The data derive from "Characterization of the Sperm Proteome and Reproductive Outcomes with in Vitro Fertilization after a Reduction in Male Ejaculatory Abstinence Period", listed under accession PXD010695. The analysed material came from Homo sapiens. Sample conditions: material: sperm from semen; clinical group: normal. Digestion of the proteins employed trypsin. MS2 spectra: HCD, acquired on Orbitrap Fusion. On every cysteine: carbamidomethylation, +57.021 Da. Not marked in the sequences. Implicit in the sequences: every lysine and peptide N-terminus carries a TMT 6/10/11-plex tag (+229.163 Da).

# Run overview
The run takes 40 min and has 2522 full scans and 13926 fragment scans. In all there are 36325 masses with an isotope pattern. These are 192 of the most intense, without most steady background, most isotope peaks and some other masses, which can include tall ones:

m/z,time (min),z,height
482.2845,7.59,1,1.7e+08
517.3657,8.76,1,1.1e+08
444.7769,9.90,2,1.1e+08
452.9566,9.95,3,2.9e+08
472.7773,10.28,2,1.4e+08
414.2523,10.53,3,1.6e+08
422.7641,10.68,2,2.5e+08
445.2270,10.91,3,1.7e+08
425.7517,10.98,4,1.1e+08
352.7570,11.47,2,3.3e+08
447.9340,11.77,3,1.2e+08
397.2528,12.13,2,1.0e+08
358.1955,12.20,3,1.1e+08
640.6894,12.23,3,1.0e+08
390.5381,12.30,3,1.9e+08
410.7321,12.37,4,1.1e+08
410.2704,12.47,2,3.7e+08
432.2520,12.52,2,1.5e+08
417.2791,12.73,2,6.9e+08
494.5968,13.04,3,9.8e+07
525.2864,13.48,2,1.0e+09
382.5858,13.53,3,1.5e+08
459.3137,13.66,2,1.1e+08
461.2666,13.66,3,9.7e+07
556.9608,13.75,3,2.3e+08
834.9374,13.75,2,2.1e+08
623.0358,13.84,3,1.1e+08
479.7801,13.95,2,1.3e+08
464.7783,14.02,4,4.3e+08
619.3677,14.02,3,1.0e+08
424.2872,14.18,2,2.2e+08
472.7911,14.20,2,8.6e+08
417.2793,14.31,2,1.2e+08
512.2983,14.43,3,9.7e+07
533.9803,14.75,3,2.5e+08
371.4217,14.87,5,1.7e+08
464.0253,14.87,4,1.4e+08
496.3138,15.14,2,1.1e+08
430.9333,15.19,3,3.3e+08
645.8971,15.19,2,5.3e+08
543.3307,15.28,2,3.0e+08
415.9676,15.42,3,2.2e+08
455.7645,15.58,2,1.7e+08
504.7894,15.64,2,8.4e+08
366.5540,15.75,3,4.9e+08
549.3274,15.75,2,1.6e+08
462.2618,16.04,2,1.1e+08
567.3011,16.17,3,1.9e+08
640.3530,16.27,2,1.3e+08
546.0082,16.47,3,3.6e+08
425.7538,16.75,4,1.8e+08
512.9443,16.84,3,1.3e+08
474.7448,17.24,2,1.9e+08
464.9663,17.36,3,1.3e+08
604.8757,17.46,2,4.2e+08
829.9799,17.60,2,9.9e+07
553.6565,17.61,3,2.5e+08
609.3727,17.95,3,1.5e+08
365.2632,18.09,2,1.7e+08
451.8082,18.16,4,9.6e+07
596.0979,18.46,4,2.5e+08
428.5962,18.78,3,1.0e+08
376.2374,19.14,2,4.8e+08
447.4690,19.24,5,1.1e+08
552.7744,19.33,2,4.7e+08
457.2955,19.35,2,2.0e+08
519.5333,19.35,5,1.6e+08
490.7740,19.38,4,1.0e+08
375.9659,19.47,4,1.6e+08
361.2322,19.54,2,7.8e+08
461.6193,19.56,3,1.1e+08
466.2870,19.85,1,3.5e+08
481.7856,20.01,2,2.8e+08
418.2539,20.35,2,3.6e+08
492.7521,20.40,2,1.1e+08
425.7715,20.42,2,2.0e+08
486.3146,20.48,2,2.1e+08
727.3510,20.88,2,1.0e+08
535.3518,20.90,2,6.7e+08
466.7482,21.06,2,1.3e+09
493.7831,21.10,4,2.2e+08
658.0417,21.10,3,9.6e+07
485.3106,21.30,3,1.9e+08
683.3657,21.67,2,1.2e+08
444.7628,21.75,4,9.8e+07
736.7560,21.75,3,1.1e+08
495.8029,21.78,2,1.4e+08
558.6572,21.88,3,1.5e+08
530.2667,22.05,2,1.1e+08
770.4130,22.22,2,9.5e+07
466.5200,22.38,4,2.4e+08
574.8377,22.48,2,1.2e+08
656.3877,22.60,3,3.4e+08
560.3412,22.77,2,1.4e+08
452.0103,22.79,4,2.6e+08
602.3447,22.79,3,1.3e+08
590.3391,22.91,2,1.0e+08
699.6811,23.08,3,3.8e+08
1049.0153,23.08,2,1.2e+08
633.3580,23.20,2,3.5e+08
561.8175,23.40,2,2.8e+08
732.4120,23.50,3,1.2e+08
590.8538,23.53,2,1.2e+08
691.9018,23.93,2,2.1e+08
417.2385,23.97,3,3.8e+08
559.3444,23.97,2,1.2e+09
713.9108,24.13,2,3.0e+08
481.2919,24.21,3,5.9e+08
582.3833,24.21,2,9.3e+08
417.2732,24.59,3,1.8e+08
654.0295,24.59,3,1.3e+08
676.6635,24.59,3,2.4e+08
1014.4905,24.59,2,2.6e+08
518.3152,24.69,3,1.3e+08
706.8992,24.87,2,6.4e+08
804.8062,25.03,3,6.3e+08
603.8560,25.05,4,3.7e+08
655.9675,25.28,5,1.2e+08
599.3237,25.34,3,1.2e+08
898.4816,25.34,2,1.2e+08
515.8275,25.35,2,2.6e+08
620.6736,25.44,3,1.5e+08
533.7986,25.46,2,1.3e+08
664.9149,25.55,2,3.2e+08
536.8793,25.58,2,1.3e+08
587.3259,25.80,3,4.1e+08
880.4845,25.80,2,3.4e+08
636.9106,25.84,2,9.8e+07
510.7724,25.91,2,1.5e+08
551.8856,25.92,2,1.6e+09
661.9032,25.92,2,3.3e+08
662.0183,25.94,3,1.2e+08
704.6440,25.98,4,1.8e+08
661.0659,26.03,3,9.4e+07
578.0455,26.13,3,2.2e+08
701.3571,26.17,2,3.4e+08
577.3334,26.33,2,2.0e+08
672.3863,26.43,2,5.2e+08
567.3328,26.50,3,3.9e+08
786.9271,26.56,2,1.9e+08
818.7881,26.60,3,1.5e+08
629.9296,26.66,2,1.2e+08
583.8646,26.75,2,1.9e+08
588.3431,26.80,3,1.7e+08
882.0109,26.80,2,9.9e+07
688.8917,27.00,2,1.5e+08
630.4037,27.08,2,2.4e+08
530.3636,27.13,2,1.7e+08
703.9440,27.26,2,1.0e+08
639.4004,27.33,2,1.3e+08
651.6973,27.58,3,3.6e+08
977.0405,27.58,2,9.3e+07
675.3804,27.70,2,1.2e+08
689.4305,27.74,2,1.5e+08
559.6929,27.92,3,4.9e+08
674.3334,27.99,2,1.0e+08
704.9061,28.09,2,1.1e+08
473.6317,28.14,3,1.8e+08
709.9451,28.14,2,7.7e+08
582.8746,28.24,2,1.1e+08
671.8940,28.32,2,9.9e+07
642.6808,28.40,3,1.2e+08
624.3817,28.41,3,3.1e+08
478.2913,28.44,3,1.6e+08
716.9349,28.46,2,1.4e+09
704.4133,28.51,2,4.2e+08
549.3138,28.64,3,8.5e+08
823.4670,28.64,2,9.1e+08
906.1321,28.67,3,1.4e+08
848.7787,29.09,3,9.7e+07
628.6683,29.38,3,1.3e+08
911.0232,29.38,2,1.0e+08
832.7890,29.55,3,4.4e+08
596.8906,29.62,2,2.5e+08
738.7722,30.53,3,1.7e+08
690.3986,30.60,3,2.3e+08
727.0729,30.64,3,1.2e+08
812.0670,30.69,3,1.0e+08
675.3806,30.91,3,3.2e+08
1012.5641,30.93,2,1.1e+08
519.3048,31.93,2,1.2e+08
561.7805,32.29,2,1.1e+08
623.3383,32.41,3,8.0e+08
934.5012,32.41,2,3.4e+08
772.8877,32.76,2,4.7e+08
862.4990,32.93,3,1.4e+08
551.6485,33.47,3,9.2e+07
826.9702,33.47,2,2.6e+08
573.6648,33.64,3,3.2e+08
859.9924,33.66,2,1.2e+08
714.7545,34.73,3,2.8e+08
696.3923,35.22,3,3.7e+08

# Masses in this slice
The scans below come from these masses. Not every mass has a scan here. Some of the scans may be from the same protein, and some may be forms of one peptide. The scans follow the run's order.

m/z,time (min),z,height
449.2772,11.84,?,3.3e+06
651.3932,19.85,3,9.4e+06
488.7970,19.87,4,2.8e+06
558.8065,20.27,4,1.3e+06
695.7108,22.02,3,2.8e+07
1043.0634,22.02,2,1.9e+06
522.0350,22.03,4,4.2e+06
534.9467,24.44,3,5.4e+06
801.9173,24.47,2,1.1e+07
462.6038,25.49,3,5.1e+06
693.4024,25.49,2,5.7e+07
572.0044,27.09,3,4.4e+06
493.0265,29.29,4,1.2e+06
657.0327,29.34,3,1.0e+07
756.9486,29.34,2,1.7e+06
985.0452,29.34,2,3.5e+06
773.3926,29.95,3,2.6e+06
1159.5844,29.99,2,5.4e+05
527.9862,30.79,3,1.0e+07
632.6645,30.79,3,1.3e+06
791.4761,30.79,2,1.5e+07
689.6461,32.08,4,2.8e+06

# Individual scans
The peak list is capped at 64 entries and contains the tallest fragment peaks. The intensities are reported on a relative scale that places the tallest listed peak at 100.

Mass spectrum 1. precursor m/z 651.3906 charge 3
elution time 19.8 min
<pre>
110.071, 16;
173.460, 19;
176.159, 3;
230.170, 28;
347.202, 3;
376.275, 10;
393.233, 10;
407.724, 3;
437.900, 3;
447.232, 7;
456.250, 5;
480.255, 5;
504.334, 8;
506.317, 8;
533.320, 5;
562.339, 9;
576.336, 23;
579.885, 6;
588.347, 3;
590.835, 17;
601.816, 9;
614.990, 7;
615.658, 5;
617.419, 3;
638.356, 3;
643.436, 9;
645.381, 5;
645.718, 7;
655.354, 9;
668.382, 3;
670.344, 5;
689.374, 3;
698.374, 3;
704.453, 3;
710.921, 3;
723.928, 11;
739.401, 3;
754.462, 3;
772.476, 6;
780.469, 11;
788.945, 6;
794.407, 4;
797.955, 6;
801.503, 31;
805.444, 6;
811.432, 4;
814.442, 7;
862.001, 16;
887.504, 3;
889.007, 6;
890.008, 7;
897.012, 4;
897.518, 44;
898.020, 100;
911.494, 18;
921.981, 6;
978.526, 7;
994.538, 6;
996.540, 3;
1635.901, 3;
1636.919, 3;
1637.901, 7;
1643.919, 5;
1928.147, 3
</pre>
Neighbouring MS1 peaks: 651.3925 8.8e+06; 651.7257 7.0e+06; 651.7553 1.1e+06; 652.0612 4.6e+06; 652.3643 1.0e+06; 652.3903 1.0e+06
Best hit: YICQKPSIQK [confident, 99%]
Source protein: E3 ubiquitin-protein ligase HUWE1 (HUWE1, Q7Z6Z7)
Labelled peaks:
tag ion 230.170
y_1 376.275
b_1 393.233
y_2 504.334
b_2 506.317
b_5 2+ 576.336
y_6 2+ 579.885
y_3 617.419
a_3 638.356
prec-NH3 3+ 645.718
b_7 2+ 668.382
y_4 704.453
y_8 2+ 723.928
y_9 2+ 780.469
b_9 2+ 788.945
b_4 794.407
y_5 801.503

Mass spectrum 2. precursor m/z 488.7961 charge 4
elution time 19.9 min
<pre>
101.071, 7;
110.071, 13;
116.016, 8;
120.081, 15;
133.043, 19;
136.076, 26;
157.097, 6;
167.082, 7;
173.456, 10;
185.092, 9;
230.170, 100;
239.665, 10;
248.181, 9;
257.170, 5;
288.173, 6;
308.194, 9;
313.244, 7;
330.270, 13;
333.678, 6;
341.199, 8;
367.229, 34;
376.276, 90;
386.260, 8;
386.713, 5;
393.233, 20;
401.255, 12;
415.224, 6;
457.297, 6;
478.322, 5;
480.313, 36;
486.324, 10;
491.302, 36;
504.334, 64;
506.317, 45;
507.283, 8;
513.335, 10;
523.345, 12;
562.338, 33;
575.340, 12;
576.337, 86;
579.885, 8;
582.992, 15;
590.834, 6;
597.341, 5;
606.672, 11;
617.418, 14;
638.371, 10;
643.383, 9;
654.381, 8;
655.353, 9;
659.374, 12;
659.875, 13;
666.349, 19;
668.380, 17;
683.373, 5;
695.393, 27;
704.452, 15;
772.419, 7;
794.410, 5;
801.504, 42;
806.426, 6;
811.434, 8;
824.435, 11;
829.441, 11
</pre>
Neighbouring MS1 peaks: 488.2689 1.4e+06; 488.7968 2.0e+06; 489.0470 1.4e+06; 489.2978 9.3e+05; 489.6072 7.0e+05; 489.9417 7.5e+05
Same neutral mass as scan 1, in a different charge state and at about the same time. Recurring here: scan 1's b_5 2+, b_7 2+, y_1, y_2, y_3, y_4, y_5 and y_6 2+.
Best hit: YICQKPSIQK [confident, 99%]
Source protein: E3 ubiquitin-protein ligase HUWE1 (HUWE1, Q7Z6Z7)
Labelled peaks:
imm. Q 101.071
imm. C(cam) 133.043
imm. Y 136.076
internal PS-CO 157.097
internal PS-H2O 167.082
internal PS 185.092
tag ion 230.170
y_1 376.276
b_1 393.233
y_5 2+ 401.255
a_2 478.322
y_2-H2O 486.324
y_2 504.334
b_2 506.317
b_5 2+ 576.337
y_6 2+ 579.885
y_3 617.418
b_7-H2O 2+ 659.374
b_7-H2O 2+ isotope 659.875
b_3 666.349
b_7 2+ 668.380
y_4 704.452
b_4 794.410
y_5 801.504

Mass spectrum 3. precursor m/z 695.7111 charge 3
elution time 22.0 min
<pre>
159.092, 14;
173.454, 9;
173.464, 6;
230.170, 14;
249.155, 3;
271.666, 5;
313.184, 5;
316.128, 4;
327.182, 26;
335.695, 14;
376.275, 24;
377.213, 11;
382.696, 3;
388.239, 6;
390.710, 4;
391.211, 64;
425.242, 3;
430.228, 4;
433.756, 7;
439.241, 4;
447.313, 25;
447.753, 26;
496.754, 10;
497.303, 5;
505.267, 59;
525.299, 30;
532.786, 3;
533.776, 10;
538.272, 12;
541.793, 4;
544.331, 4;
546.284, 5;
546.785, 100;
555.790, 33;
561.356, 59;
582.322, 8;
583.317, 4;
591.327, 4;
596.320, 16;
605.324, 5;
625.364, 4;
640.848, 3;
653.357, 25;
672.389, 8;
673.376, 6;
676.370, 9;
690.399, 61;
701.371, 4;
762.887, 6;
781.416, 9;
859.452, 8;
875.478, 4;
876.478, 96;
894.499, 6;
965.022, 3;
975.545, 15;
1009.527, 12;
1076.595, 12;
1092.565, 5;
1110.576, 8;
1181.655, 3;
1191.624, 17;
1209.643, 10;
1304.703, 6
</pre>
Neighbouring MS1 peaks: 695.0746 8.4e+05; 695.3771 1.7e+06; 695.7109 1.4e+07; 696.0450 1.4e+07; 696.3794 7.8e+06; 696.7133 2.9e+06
Best hit: ASHQQLDTVWENAK [confident, 99%]
Source protein: Ecto-ADP-ribosyltransferase 3 (ART3, Q13508)
Labelled peaks:
imm. W 159.092
tag ion 230.170
internal WE 316.128
b_4 2+ 327.182
y_1 376.275
b_5-NH3 2+ 382.696
b_2 388.239
b_5 2+ 391.211
y_5-NH3 2+ 430.228
b_6-NH3 2+ 439.241
y_2 447.313
b_6 2+ 447.753
b_7-NH3 2+ 496.754
a_3 497.303
b_7 2+ 505.267
b_3 525.299
y_3-NH3 544.331
b_8-H2O 2+ 546.785
b_8 2+ 555.790
y_3 561.356
y_8 2+ 596.320
b_9 2+ 605.324
a_4 625.364
b_4 653.357
y_4-H2O 672.389
y_4-NH3 673.376
y_4 690.399
b_11 2+ 762.887
b_5 781.416
y_5-NH3 859.452
y_5 876.478
b_6 894.499
y_6 975.545
b_7 1009.527
y_7 1076.595
b_8-H2O 1092.565
b_8 1110.576
a_9 1181.655
y_8 1191.624
b_9 1209.643
y_9 1304.703

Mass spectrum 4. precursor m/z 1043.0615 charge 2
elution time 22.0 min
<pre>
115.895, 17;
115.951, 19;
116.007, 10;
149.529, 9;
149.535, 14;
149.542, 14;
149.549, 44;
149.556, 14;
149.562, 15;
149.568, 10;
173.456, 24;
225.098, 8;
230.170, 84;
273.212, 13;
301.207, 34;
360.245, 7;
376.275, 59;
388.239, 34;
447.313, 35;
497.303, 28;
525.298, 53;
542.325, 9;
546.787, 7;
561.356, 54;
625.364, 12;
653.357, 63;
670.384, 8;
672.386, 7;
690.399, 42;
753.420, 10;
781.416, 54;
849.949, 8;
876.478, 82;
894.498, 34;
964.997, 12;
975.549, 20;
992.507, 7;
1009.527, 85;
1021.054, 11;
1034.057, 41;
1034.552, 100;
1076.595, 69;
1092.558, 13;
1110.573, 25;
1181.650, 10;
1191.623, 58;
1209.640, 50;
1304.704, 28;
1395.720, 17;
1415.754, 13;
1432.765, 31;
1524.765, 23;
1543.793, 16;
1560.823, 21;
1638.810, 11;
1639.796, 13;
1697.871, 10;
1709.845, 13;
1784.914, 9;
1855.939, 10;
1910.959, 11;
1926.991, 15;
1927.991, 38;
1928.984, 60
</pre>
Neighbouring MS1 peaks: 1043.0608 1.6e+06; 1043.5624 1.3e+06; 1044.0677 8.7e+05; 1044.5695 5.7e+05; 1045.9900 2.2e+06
The same neutral mass as scan 3, at another charge and at about the same time. The peaks in common include that scan's y_2, y_3, y_4, y_5, y_6, y_7, y_8 and y_9.
Best hit: ASHQQLDTVWENAK [confident, 99%]
Source protein: Ecto-ADP-ribosyltransferase 3 (ART3, Q13508)
Labelled peaks:
internal SH 225.098
tag ion 230.170
a_1 273.212
b_1 301.207
a_2 360.245
y_1 376.275
b_2 388.239
y_2 447.313
a_3 497.303
b_3 525.298
b_8-H2O 2+ 546.787
y_3 561.356
a_4 625.364
b_4 653.357
y_4-H2O 672.386
y_4 690.399
a_5 753.420
b_5 781.416
y_5 876.478
b_6 894.498
y_6 975.549
b_7-NH3 992.507
b_7 1009.527
prec-H2O 2+ 1034.057
prec-NH3 2+ 1034.552
y_7 1076.595
b_8-H2O 1092.558
b_8 1110.573
a_9 1181.650
y_8 1191.623
b_9 1209.640
y_9 1304.704
b_10 1395.720
y_10 1432.765
b_11 1524.765
y_11-NH3 1543.793
y_11 1560.823
b_12 1638.810
y_12 1697.871
b_13 1709.845
y_13 1784.914

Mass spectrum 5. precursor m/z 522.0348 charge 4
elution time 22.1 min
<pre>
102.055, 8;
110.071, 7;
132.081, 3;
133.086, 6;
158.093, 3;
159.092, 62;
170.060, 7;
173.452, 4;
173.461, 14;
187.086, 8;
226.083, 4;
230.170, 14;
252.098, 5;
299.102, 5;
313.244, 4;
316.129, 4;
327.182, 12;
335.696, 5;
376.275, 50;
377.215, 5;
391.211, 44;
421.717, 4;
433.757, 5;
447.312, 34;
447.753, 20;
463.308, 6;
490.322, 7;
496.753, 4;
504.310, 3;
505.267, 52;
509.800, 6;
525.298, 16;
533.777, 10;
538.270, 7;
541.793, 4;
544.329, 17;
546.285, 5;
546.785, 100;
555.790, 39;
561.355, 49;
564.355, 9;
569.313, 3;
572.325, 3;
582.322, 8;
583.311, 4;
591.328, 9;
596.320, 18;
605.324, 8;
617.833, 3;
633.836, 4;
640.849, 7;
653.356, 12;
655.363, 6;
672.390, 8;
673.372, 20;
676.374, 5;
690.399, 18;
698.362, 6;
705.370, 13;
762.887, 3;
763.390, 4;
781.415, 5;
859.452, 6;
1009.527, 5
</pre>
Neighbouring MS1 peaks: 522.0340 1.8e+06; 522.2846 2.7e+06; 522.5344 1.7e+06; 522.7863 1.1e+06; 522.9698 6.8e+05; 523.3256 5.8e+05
Same neutral mass as scan 3, at another charge and at about the same time. Shared peaks include that scan's b_8 2+, b_9 2+, b_11 2+, y_1, y_2, y_3, y_4 and y_8 2+.
Best hit: ASHQQLDTVWENAK [confident, 99%]
Source protein: Ecto-ADP-ribosyltransferase 3 (ART3, Q13508)
Labelled peaks:
imm. E 102.055
imm. H 110.071
imm. W 159.092
tag ion 230.170
internal WE 316.129
b_4 2+ 327.182
y_1 376.275
b_5 2+ 391.211
y_2 447.312
b_6 2+ 447.753
b_7-NH3 2+ 496.753
b_7 2+ 505.267
b_3 525.298
y_3-NH3 544.329
b_8-H2O 2+ 546.785
b_8 2+ 555.790
y_3 561.355
y_8 2+ 596.320
b_9 2+ 605.324
b_4 653.356
y_4-H2O 672.390
y_4-NH3 673.372
y_4 690.399
b_10 2+ 698.362
b_11 2+ 762.887
b_11 2+ isotope 763.390
b_5 781.415
y_5-NH3 859.452
b_7 1009.527

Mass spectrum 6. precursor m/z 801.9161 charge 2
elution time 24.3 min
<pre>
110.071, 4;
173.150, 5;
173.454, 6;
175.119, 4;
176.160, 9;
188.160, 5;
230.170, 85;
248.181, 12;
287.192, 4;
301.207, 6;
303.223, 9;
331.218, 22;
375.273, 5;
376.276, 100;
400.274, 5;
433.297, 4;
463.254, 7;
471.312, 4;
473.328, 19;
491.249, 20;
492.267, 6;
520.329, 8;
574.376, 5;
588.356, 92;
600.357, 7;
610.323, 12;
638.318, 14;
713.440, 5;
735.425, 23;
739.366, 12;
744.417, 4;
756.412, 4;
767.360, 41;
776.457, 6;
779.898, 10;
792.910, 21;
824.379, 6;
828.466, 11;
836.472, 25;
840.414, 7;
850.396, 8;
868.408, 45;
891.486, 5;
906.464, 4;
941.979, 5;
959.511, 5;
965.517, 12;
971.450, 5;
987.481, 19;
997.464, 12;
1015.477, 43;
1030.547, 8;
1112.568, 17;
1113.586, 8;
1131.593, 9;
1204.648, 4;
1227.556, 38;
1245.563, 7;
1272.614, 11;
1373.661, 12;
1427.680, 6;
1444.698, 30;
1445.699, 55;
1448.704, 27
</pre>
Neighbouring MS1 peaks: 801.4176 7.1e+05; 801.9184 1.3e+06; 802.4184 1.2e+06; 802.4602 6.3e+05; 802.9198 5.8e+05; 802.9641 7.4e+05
Best hit: TCFETFPDK [confident, 99%]
Source protein: Glycogen phosphorylase, brain form (PYGB, P11216)
Labelled peaks:
tag ion 230.170
a_1 303.223
b_1 331.218
y_1 376.276
a_2 463.254
b_2 491.249
y_3 588.356
a_3 610.323
b_3 638.318
y_4 735.425
a_4 739.366
b_4 767.360
prec-H2O 2+ 792.910
y_5 836.472
a_5 840.414
b_5-H2O 850.396
b_5 868.408
y_6 965.517
a_6 987.481
b_6-H2O 997.464
b_6 1015.477
b_8 1227.556
y_8 1272.614
Apparently also in the isolation window: AVAELDMATPK, 2+, precursor 802.46. Ions: b_2 400.274, b_3 471.312, y_2 473.328, y_3 574.376, b_4 600.357, b_5 713.440, y_5 776.457, b_6 828.466, y_6 891.486, b_7 959.511, b_8 1030.547, b_9 1131.593, y_9 1204.648

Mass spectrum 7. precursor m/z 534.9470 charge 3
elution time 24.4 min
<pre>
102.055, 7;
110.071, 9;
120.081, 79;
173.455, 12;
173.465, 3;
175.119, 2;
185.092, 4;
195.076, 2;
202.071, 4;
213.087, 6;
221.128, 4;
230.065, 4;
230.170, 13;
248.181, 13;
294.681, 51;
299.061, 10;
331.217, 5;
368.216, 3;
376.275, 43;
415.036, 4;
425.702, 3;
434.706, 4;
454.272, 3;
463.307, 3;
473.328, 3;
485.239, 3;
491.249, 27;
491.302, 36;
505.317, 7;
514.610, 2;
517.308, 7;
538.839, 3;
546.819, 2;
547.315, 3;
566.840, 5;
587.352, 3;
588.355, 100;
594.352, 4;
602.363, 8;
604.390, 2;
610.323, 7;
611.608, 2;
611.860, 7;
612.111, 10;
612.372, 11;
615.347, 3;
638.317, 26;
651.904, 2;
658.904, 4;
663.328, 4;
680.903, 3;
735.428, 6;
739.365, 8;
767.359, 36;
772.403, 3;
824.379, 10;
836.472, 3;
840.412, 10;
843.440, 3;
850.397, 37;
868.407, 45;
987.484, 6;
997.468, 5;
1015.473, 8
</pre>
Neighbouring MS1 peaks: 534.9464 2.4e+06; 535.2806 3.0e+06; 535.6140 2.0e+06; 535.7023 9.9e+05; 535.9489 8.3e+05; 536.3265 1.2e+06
The same neutral mass as scan 6, at another charge and at about the same time. Shared peaks include that scan's b_3, b_4, b_5, b_6, y_1, y_3, y_4 and y_5.
Best hit: TCFETFPDK [confident, 99%]
Source protein: Glycogen phosphorylase, brain form (PYGB, P11216)
Labelled peaks:
imm. E 102.055
imm. F 120.081
internal PD-CO 185.092
internal PD 213.087
tag ion 230.170
y_3 2+ 294.681
b_1 331.217
y_4 2+ 368.216
y_1 376.275
b_2 491.249
y_2 491.302
y_3 588.355
a_3 610.323
b_3 638.317
y_4 735.428
a_4 739.365
b_4 767.359
y_5 836.472
a_5 840.412
b_5-H2O 850.397
b_5 868.407
a_6 987.484
b_6-H2O 997.468
b_6 1015.473

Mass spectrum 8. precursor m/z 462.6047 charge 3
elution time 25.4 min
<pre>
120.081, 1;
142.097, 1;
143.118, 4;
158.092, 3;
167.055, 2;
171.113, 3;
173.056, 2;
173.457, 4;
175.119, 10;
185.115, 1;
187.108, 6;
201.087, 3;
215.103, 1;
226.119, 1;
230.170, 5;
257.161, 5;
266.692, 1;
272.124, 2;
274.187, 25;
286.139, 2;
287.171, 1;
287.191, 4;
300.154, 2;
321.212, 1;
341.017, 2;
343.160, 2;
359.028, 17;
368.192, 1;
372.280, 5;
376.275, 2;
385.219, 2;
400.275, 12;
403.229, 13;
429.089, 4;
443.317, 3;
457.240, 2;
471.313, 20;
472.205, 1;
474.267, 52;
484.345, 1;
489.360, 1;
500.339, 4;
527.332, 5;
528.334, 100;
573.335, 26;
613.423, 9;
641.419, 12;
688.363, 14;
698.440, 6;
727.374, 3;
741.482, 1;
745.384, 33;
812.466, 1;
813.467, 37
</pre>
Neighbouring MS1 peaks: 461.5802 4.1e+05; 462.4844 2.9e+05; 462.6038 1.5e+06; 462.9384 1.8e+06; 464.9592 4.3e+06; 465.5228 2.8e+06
Best hit: GLAGLGDVAEVR [confident, 99%]
Source protein: Glycogen phosphorylase, brain form (PYGB, P11216)
Labelled peaks:
internal GL-CO 143.118
y_1-NH3 158.092
internal GL 171.113
internal GD 173.056
y_1 175.119
internal DV-CO 187.108
internal AE 201.087
internal DV 215.103
tag ion 230.170
y_2-NH3 257.161
internal GDV 272.124
y_2 274.187
internal LGD 286.139
y_5 2+ 287.171
b_1 287.191
internal VAE 300.154
internal GLGD 343.160
a_2 372.280
y_3-H2O 385.219
b_2 400.275
y_3 403.229
a_3 443.317
y_4-NH3 457.240
b_3 471.313
y_4 474.267
a_4 500.339
b_4 528.334
y_5 573.335
a_5 613.423
b_5 641.419
y_6 688.363
b_6 698.440
y_7-H2O 727.374
y_7 745.384
b_7 813.467

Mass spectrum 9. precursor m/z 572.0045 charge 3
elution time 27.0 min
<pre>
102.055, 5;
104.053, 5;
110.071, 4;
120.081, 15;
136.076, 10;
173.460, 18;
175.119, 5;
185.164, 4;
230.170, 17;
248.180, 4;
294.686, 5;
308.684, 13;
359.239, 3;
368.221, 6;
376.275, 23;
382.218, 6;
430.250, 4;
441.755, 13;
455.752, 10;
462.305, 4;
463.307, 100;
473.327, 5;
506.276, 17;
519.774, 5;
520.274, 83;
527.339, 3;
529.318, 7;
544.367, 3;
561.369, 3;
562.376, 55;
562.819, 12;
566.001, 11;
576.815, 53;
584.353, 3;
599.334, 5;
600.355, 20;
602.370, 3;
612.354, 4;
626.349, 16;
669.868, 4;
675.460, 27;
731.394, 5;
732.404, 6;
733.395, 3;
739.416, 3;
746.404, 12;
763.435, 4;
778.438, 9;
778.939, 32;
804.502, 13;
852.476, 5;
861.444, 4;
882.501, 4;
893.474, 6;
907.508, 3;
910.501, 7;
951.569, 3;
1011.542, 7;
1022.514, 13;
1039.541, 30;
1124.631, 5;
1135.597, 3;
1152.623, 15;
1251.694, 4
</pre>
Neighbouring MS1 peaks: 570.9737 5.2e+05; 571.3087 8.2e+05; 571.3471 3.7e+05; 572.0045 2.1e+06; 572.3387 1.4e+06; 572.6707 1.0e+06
Best hit: RTEFFELVSK [confident, 99%]
Source protein: Dual 3',5'-cyclic-AMP and -GMP phosphodiesterase 11A (PDE11A, Q9HCR9)
Labelled peaks:
imm. E 102.055
imm. F 120.081
tag ion 230.170
b_3 2+ 308.684
y_1 376.275
b_4 2+ 382.218
b_5 2+ 455.752
y_2 463.307
b_6 2+ 520.274
y_3-H2O 544.367
y_3 562.376
prec-H2O 3+ 566.001
b_7 2+ 576.815
b_3-NH3 599.334
b_8 2+ 626.349
b_9 2+ 669.868
y_4 675.460
b_4-NH3 746.404
b_4 763.435
y_5 804.502
a_5 882.501
b_5-NH3 893.474
b_5 910.501
y_6 951.569
a_6 1011.542
b_6-NH3 1022.514
b_6 1039.541
a_7 1124.631
b_7-NH3 1135.597
b_7 1152.623
b_8 1251.694

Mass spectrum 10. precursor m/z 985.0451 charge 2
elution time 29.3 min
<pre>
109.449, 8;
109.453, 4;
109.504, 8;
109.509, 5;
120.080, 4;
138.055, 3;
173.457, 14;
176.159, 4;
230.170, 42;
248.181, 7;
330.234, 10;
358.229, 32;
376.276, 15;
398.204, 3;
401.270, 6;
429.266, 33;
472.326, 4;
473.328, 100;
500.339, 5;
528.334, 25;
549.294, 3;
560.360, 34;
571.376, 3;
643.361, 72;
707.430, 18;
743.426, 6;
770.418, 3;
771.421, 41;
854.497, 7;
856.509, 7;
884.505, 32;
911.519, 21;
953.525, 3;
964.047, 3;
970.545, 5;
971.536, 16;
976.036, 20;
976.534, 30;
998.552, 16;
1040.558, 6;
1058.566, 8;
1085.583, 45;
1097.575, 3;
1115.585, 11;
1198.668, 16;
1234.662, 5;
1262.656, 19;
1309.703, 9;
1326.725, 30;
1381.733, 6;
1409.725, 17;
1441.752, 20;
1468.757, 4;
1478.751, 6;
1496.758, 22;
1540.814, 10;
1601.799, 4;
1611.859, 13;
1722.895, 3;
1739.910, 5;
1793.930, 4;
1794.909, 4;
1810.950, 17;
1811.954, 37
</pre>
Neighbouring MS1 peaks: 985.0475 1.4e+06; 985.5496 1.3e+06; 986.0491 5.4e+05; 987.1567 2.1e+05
Best hit: QAVDQISSGFFSPK [confident, 99%]
Source protein: Glycogen phosphorylase, brain form (PYGB, P11216)
Labelled peaks:
imm. F 120.080
tag ion 230.170
a_1 330.234
b_1 358.229
y_1 376.276
a_2 401.270
b_2 429.266
y_2 473.328
a_3 500.339
b_3 528.334
y_3 560.360
b_4 643.361
y_4 707.430
a_5 743.426
b_5 771.421
y_5 854.497
a_6 856.509
b_6 884.505
y_6 911.519
b_7-H2O 953.525
b_7 971.536
prec-H2O 2+ 976.036
prec-NH3 2+ 976.534
y_7 998.552
b_8-H2O 1040.558
b_8 1058.566
y_8 1085.583
b_9-H2O 1097.575
b_9 1115.585
y_9 1198.668
a_10 1234.662
b_10 1262.656
y_10-NH3 1309.703
y_10 1326.725
a_11 1381.733
b_11 1409.725
y_11 1441.752
a_12 1468.757
b_12-H2O 1478.751
b_12 1496.758
y_12 1540.814
y_13 1611.859

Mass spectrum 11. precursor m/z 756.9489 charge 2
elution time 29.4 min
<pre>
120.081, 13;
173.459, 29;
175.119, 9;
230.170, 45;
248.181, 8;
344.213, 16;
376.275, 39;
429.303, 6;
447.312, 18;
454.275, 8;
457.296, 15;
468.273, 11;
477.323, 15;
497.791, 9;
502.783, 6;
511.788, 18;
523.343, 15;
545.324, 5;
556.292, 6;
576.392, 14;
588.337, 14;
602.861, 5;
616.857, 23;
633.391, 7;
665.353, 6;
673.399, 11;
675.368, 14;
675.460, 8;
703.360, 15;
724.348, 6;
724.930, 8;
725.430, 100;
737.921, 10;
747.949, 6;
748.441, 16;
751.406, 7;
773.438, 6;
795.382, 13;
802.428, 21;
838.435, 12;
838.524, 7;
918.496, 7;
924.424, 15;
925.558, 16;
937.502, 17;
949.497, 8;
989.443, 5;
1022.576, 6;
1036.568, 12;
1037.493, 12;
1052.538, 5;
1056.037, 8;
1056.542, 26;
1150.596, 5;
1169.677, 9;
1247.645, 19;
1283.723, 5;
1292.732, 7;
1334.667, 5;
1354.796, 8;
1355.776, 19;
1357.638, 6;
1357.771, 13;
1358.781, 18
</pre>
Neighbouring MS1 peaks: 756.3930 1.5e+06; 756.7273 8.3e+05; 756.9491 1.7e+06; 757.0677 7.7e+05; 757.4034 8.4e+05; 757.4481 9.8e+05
Best hit: NLMSYVVTK [confident, 99%]
Source protein: LETM1 domain-containing protein 1 (LETMD1, Q6P1Q0)
Labelled peaks:
tag ion 230.170
b_1 344.213
y_1 376.275
a_2 429.303
y_6-H2O 2+ 454.275
b_2 457.296
y_2 477.323
y_3 576.392
b_3 588.337
b_4 675.368
y_4 675.460
b_5 838.435
y_5 838.524
y_6 925.558
b_6 937.502
b_7 1036.568
y_8 1169.677
Apparently also in the isolation window: KCSTSPLLEACEFLR, 3+, precursor 757.07. Ions: y_1 175.119, y_5 724.348, y_6 795.382, y_7 924.424, y_9 1150.596, y_10 1247.645, y_11 1334.667

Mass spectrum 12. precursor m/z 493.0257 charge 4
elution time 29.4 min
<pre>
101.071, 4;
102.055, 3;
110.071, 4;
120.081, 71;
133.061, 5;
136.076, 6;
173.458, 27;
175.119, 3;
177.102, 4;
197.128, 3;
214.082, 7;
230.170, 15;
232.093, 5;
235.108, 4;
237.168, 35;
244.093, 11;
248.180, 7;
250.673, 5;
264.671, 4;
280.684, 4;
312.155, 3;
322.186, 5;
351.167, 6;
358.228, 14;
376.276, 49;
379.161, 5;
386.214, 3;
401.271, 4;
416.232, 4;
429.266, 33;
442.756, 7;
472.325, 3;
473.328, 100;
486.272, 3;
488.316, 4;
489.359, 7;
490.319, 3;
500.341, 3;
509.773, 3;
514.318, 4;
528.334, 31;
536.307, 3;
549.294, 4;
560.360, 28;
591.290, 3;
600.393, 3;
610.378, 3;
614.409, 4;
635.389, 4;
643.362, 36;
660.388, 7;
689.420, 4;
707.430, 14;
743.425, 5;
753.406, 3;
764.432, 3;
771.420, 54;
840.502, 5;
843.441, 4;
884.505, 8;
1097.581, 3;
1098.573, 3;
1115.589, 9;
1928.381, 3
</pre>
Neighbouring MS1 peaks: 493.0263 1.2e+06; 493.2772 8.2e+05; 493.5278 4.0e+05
Same neutral mass as scan 10, in a different charge state and at about the same time. The peaks in common include scan 10's b_4, b_5, b_6, b_9, y_1, y_2, y_3 and y_4.
Best hit: QAVDQISSGFFSPK [confident, 99%]
Source protein: Glycogen phosphorylase, brain form (PYGB, P11216)
Labelled peaks:
imm. Q 101.071
imm. F 120.081
internal SSG-H2O 214.082
tag ion 230.170
internal SSG 232.093
internal FS 235.108
y_2 2+ 237.168
internal DQ 244.093
y_3 2+ 280.684
b_1 358.228
y_1 376.276
internal SSGF 379.161
a_2 401.271
b_2 429.266
y_2 473.328
a_3 500.341
b_3 528.334
y_3 560.360
b_4 643.362
y_4-H2O 689.420
y_4 707.430
a_5 743.425
b_5-H2O 753.406
b_5 771.420
b_6 884.505
b_9-H2O 1097.581
b_9 1115.589
Apparently also in the isolation window: VANEAEFILSR, 3+, precursor 493.28. Ions: y_1 175.119, y_4 488.316, b_3 514.318, y_5 635.389, y_6 764.432, b_6 843.441

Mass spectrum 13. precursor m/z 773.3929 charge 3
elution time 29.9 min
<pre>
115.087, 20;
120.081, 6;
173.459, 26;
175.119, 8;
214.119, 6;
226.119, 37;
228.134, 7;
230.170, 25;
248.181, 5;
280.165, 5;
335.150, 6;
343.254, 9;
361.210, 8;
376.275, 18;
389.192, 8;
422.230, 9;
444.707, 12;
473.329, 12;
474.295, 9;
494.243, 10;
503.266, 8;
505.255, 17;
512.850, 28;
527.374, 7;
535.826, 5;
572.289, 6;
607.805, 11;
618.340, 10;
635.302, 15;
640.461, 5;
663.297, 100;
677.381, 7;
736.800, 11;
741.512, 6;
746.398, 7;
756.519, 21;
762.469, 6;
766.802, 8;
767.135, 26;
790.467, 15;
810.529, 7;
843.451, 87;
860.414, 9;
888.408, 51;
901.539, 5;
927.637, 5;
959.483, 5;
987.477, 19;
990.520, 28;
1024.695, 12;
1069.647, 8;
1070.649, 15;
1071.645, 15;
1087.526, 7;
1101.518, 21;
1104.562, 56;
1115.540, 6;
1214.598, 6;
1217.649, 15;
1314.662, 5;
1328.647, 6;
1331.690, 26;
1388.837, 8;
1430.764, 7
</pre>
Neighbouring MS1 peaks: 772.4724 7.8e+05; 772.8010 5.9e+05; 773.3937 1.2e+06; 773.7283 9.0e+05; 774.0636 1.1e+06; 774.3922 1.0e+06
Best hit: EGSCPQVNINFPQLGLCR [confident, 99%]
Source protein: WAP four-disulfide core domain protein 2 (WFDC2, Q14508)
Labelled peaks:
imm. F 120.081
y_1 175.119
internal VN 214.119
internal PQ 226.119
internal QV 228.134
tag ion 230.170
y_2 335.150
y_7 2+ 422.230
b_3 503.266
y_4 505.255
y_5 618.340
a_4 635.302
b_4 663.297
y_6 746.398
y_7 843.451
a_6 860.414
b_6 888.408
a_7 959.483
b_7 987.477
y_8 990.520
y_9-NH3 1087.526
b_8 1101.518
y_9 1104.562
b_9 1214.598
y_10 1217.649
y_11-NH3 1314.662
b_10 1328.647
y_11 1331.690
y_12 1430.764

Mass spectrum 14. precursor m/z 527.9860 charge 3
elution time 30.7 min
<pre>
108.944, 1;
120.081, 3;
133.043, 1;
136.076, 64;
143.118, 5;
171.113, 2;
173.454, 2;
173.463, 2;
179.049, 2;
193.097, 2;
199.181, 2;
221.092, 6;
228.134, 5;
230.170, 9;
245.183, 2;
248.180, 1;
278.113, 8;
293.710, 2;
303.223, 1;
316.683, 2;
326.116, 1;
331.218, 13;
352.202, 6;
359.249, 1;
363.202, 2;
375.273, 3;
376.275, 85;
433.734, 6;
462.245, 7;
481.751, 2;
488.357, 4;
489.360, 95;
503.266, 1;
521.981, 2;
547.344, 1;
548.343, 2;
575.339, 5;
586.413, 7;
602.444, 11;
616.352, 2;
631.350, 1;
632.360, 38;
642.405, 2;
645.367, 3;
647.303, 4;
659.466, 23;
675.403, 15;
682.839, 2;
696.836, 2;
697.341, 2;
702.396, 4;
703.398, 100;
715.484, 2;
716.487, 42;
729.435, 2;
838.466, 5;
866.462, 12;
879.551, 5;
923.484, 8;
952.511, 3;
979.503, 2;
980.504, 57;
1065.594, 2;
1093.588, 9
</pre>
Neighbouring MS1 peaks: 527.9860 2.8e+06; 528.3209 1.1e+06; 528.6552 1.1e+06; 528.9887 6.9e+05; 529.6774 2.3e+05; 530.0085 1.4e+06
Best hit: TPFGAYGGLLK [confident, 99%]
Source protein: 3-ketoacyl-CoA thiolase, mitochondrial (ACAA2, P42765)
Labelled peaks:
imm. F 120.081
imm. Y 136.076
internal GL-CO 143.118
internal GL 171.113
internal YG-CO 193.097
internal YG 221.092
internal GGL 228.134
tag ion 230.170
y_2 2+ 245.183
internal YGG 278.113
a_1 303.223
b_1 331.218
y_1-NH3 359.249
y_1 376.275
y_2 489.360
prec-H2O 3+ 521.981
a_3 547.344
b_3 575.339
y_3 602.444
b_4 632.360
y_4 659.466
a_5 675.403
b_5 703.398
y_5 716.487
a_6 838.466
b_6 866.462
y_6 879.551
b_7 923.484
a_8 952.511
b_8 980.504
a_9 1065.594
b_9 1093.588

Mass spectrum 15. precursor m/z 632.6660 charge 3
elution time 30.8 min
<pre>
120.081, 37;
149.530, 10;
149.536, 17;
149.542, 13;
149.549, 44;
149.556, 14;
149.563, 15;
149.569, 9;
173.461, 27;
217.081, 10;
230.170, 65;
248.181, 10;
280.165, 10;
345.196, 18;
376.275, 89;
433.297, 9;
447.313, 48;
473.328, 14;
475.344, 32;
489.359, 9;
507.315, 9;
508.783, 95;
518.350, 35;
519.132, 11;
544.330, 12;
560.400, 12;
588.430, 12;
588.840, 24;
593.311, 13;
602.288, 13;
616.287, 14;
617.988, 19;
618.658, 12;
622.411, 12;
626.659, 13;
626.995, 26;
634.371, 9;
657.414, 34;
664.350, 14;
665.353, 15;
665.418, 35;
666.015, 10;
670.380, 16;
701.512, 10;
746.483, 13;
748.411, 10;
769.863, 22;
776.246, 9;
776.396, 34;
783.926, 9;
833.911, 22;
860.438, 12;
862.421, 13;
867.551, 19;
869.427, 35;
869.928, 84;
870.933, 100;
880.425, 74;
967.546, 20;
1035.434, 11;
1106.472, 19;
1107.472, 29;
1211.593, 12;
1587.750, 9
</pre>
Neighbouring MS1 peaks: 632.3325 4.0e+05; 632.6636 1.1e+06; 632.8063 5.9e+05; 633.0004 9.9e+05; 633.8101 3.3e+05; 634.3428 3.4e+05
Best hit: DFTATDLSEFAAK and a sodium ion in place of a proton (+21.982 Da), position not fixed by the fragments [fairly confident, 90%]
Source protein: 3-ketoacyl-CoA thiolase, mitochondrial (ACAA2, P42765)
Labelled peaks:
imm. F 120.081
tag ion 230.170
b_1 345.196
y_1 376.275
y_2 447.313
y_7 2+ 508.783
y_3 518.350
b_3 593.311
prec-H2O 3+ 626.659
prec-H2O 3+ isotope 626.995
b_4 664.350
y_4 665.418
y_12 2+ 776.396
b_6-H2O 862.421
b_6 880.425

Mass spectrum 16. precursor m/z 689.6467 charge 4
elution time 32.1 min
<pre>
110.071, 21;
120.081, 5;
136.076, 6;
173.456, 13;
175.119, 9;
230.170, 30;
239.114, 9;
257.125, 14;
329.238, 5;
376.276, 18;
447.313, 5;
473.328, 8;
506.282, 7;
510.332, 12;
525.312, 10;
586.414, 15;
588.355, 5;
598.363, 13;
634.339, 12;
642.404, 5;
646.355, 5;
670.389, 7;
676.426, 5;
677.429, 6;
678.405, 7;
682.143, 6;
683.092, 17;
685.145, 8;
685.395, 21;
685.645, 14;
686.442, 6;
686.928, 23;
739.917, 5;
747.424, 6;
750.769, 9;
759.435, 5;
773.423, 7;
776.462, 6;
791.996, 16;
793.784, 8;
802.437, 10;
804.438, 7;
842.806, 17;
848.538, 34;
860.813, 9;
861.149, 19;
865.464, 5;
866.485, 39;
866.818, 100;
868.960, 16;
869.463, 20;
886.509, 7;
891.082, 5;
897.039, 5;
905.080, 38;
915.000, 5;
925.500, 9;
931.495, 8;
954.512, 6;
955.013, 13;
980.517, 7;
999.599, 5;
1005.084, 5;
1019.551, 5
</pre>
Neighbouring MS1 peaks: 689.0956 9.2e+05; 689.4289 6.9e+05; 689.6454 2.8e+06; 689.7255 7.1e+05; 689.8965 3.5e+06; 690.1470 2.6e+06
Best hit: FEQLSESAKEELINFKR [confident, 99%]
Source protein: Sorting nexin-5 (SNX5, Q9Y5X3)
Labelled peaks:
imm. F 120.081
y_1 175.119
tag ion 230.170
b_2 506.282
y_6 2+ 510.332
y_11 3+ 598.363
b_3 634.339
y_13 3+ 670.389
prec-H2O 4+ 685.145
prec-NH3 4+ 685.395
prec-NH3 4+ isotope 685.645
b_9 2+ 739.917
b_4 747.424
y_15 3+ 750.769
y_4-NH3 776.462
y_16 3+ 793.784
b_10 2+ 804.438
b_16 3+ 861.149
b_11 2+ 868.960
b_11 2+ isotope 869.463
y_11 2+ 897.039
b_12 2+ 925.500
y_13 2+ 1005.084

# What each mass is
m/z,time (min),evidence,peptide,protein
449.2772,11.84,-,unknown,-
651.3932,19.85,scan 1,YICQKPSIQK,HUWE1
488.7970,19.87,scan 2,YICQKPSIQK,HUWE1
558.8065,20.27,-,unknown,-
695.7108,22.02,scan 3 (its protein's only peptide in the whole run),ASHQQLDTVWENAK,ART3 (rests on one peptide)
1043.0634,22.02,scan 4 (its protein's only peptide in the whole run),ASHQQLDTVWENAK,ART3 (rests on one peptide)
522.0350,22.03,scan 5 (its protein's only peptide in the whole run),ASHQQLDTVWENAK,ART3 (rests on one peptide)
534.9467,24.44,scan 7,TCFETFPDK,PYGB
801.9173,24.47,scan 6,TCFETFPDK,PYGB
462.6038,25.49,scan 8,GLAGLGDVAEVR,PYGB
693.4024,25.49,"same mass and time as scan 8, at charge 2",GLAGLGDVAEVR,PYGB
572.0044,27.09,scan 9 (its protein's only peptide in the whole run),RTEFFELVSK,PDE11A (rests on one peptide)
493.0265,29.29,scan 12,QAVDQISSGFFSPK,PYGB
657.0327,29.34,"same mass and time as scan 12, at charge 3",QAVDQISSGFFSPK,PYGB
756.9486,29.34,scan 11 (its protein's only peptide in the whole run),NLMSYVVTK,LETMD1 (rests on one peptide)
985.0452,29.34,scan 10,QAVDQISSGFFSPK,PYGB
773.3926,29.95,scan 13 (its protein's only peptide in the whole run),EGSCPQVNINFPQLGLCR,WFDC2 (rests on one peptide)
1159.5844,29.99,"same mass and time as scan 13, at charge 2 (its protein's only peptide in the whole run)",EGSCPQVNINFPQLGLCR,WFDC2 (rests on one peptide)
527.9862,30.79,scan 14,TPFGAYGGLLK,ACAA2
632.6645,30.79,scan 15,"DFTATDLSEFAAK and a sodium ion in place of a proton (+21.982 Da), position not fixed by the fragments",ACAA2
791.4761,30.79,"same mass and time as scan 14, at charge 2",TPFGAYGGLLK,ACAA2
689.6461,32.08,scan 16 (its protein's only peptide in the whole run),FEQLSESAKEELINFKR,SNX5 (rests on one peptide)

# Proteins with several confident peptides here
- Scans 6, 7, 8, 10 and 12: 3 peptides of Glycogen phosphorylase, brain form (PYGB, P11216). These scans cover residues 18-29, 325-333 and 741-754 of its 843 residues.
- Scans 14 and 15: 2 peptides of 3-ketoacyl-CoA thiolase, mitochondrial (ACAA2, P42765). These scans cover residues 15-38 of its 397 residues.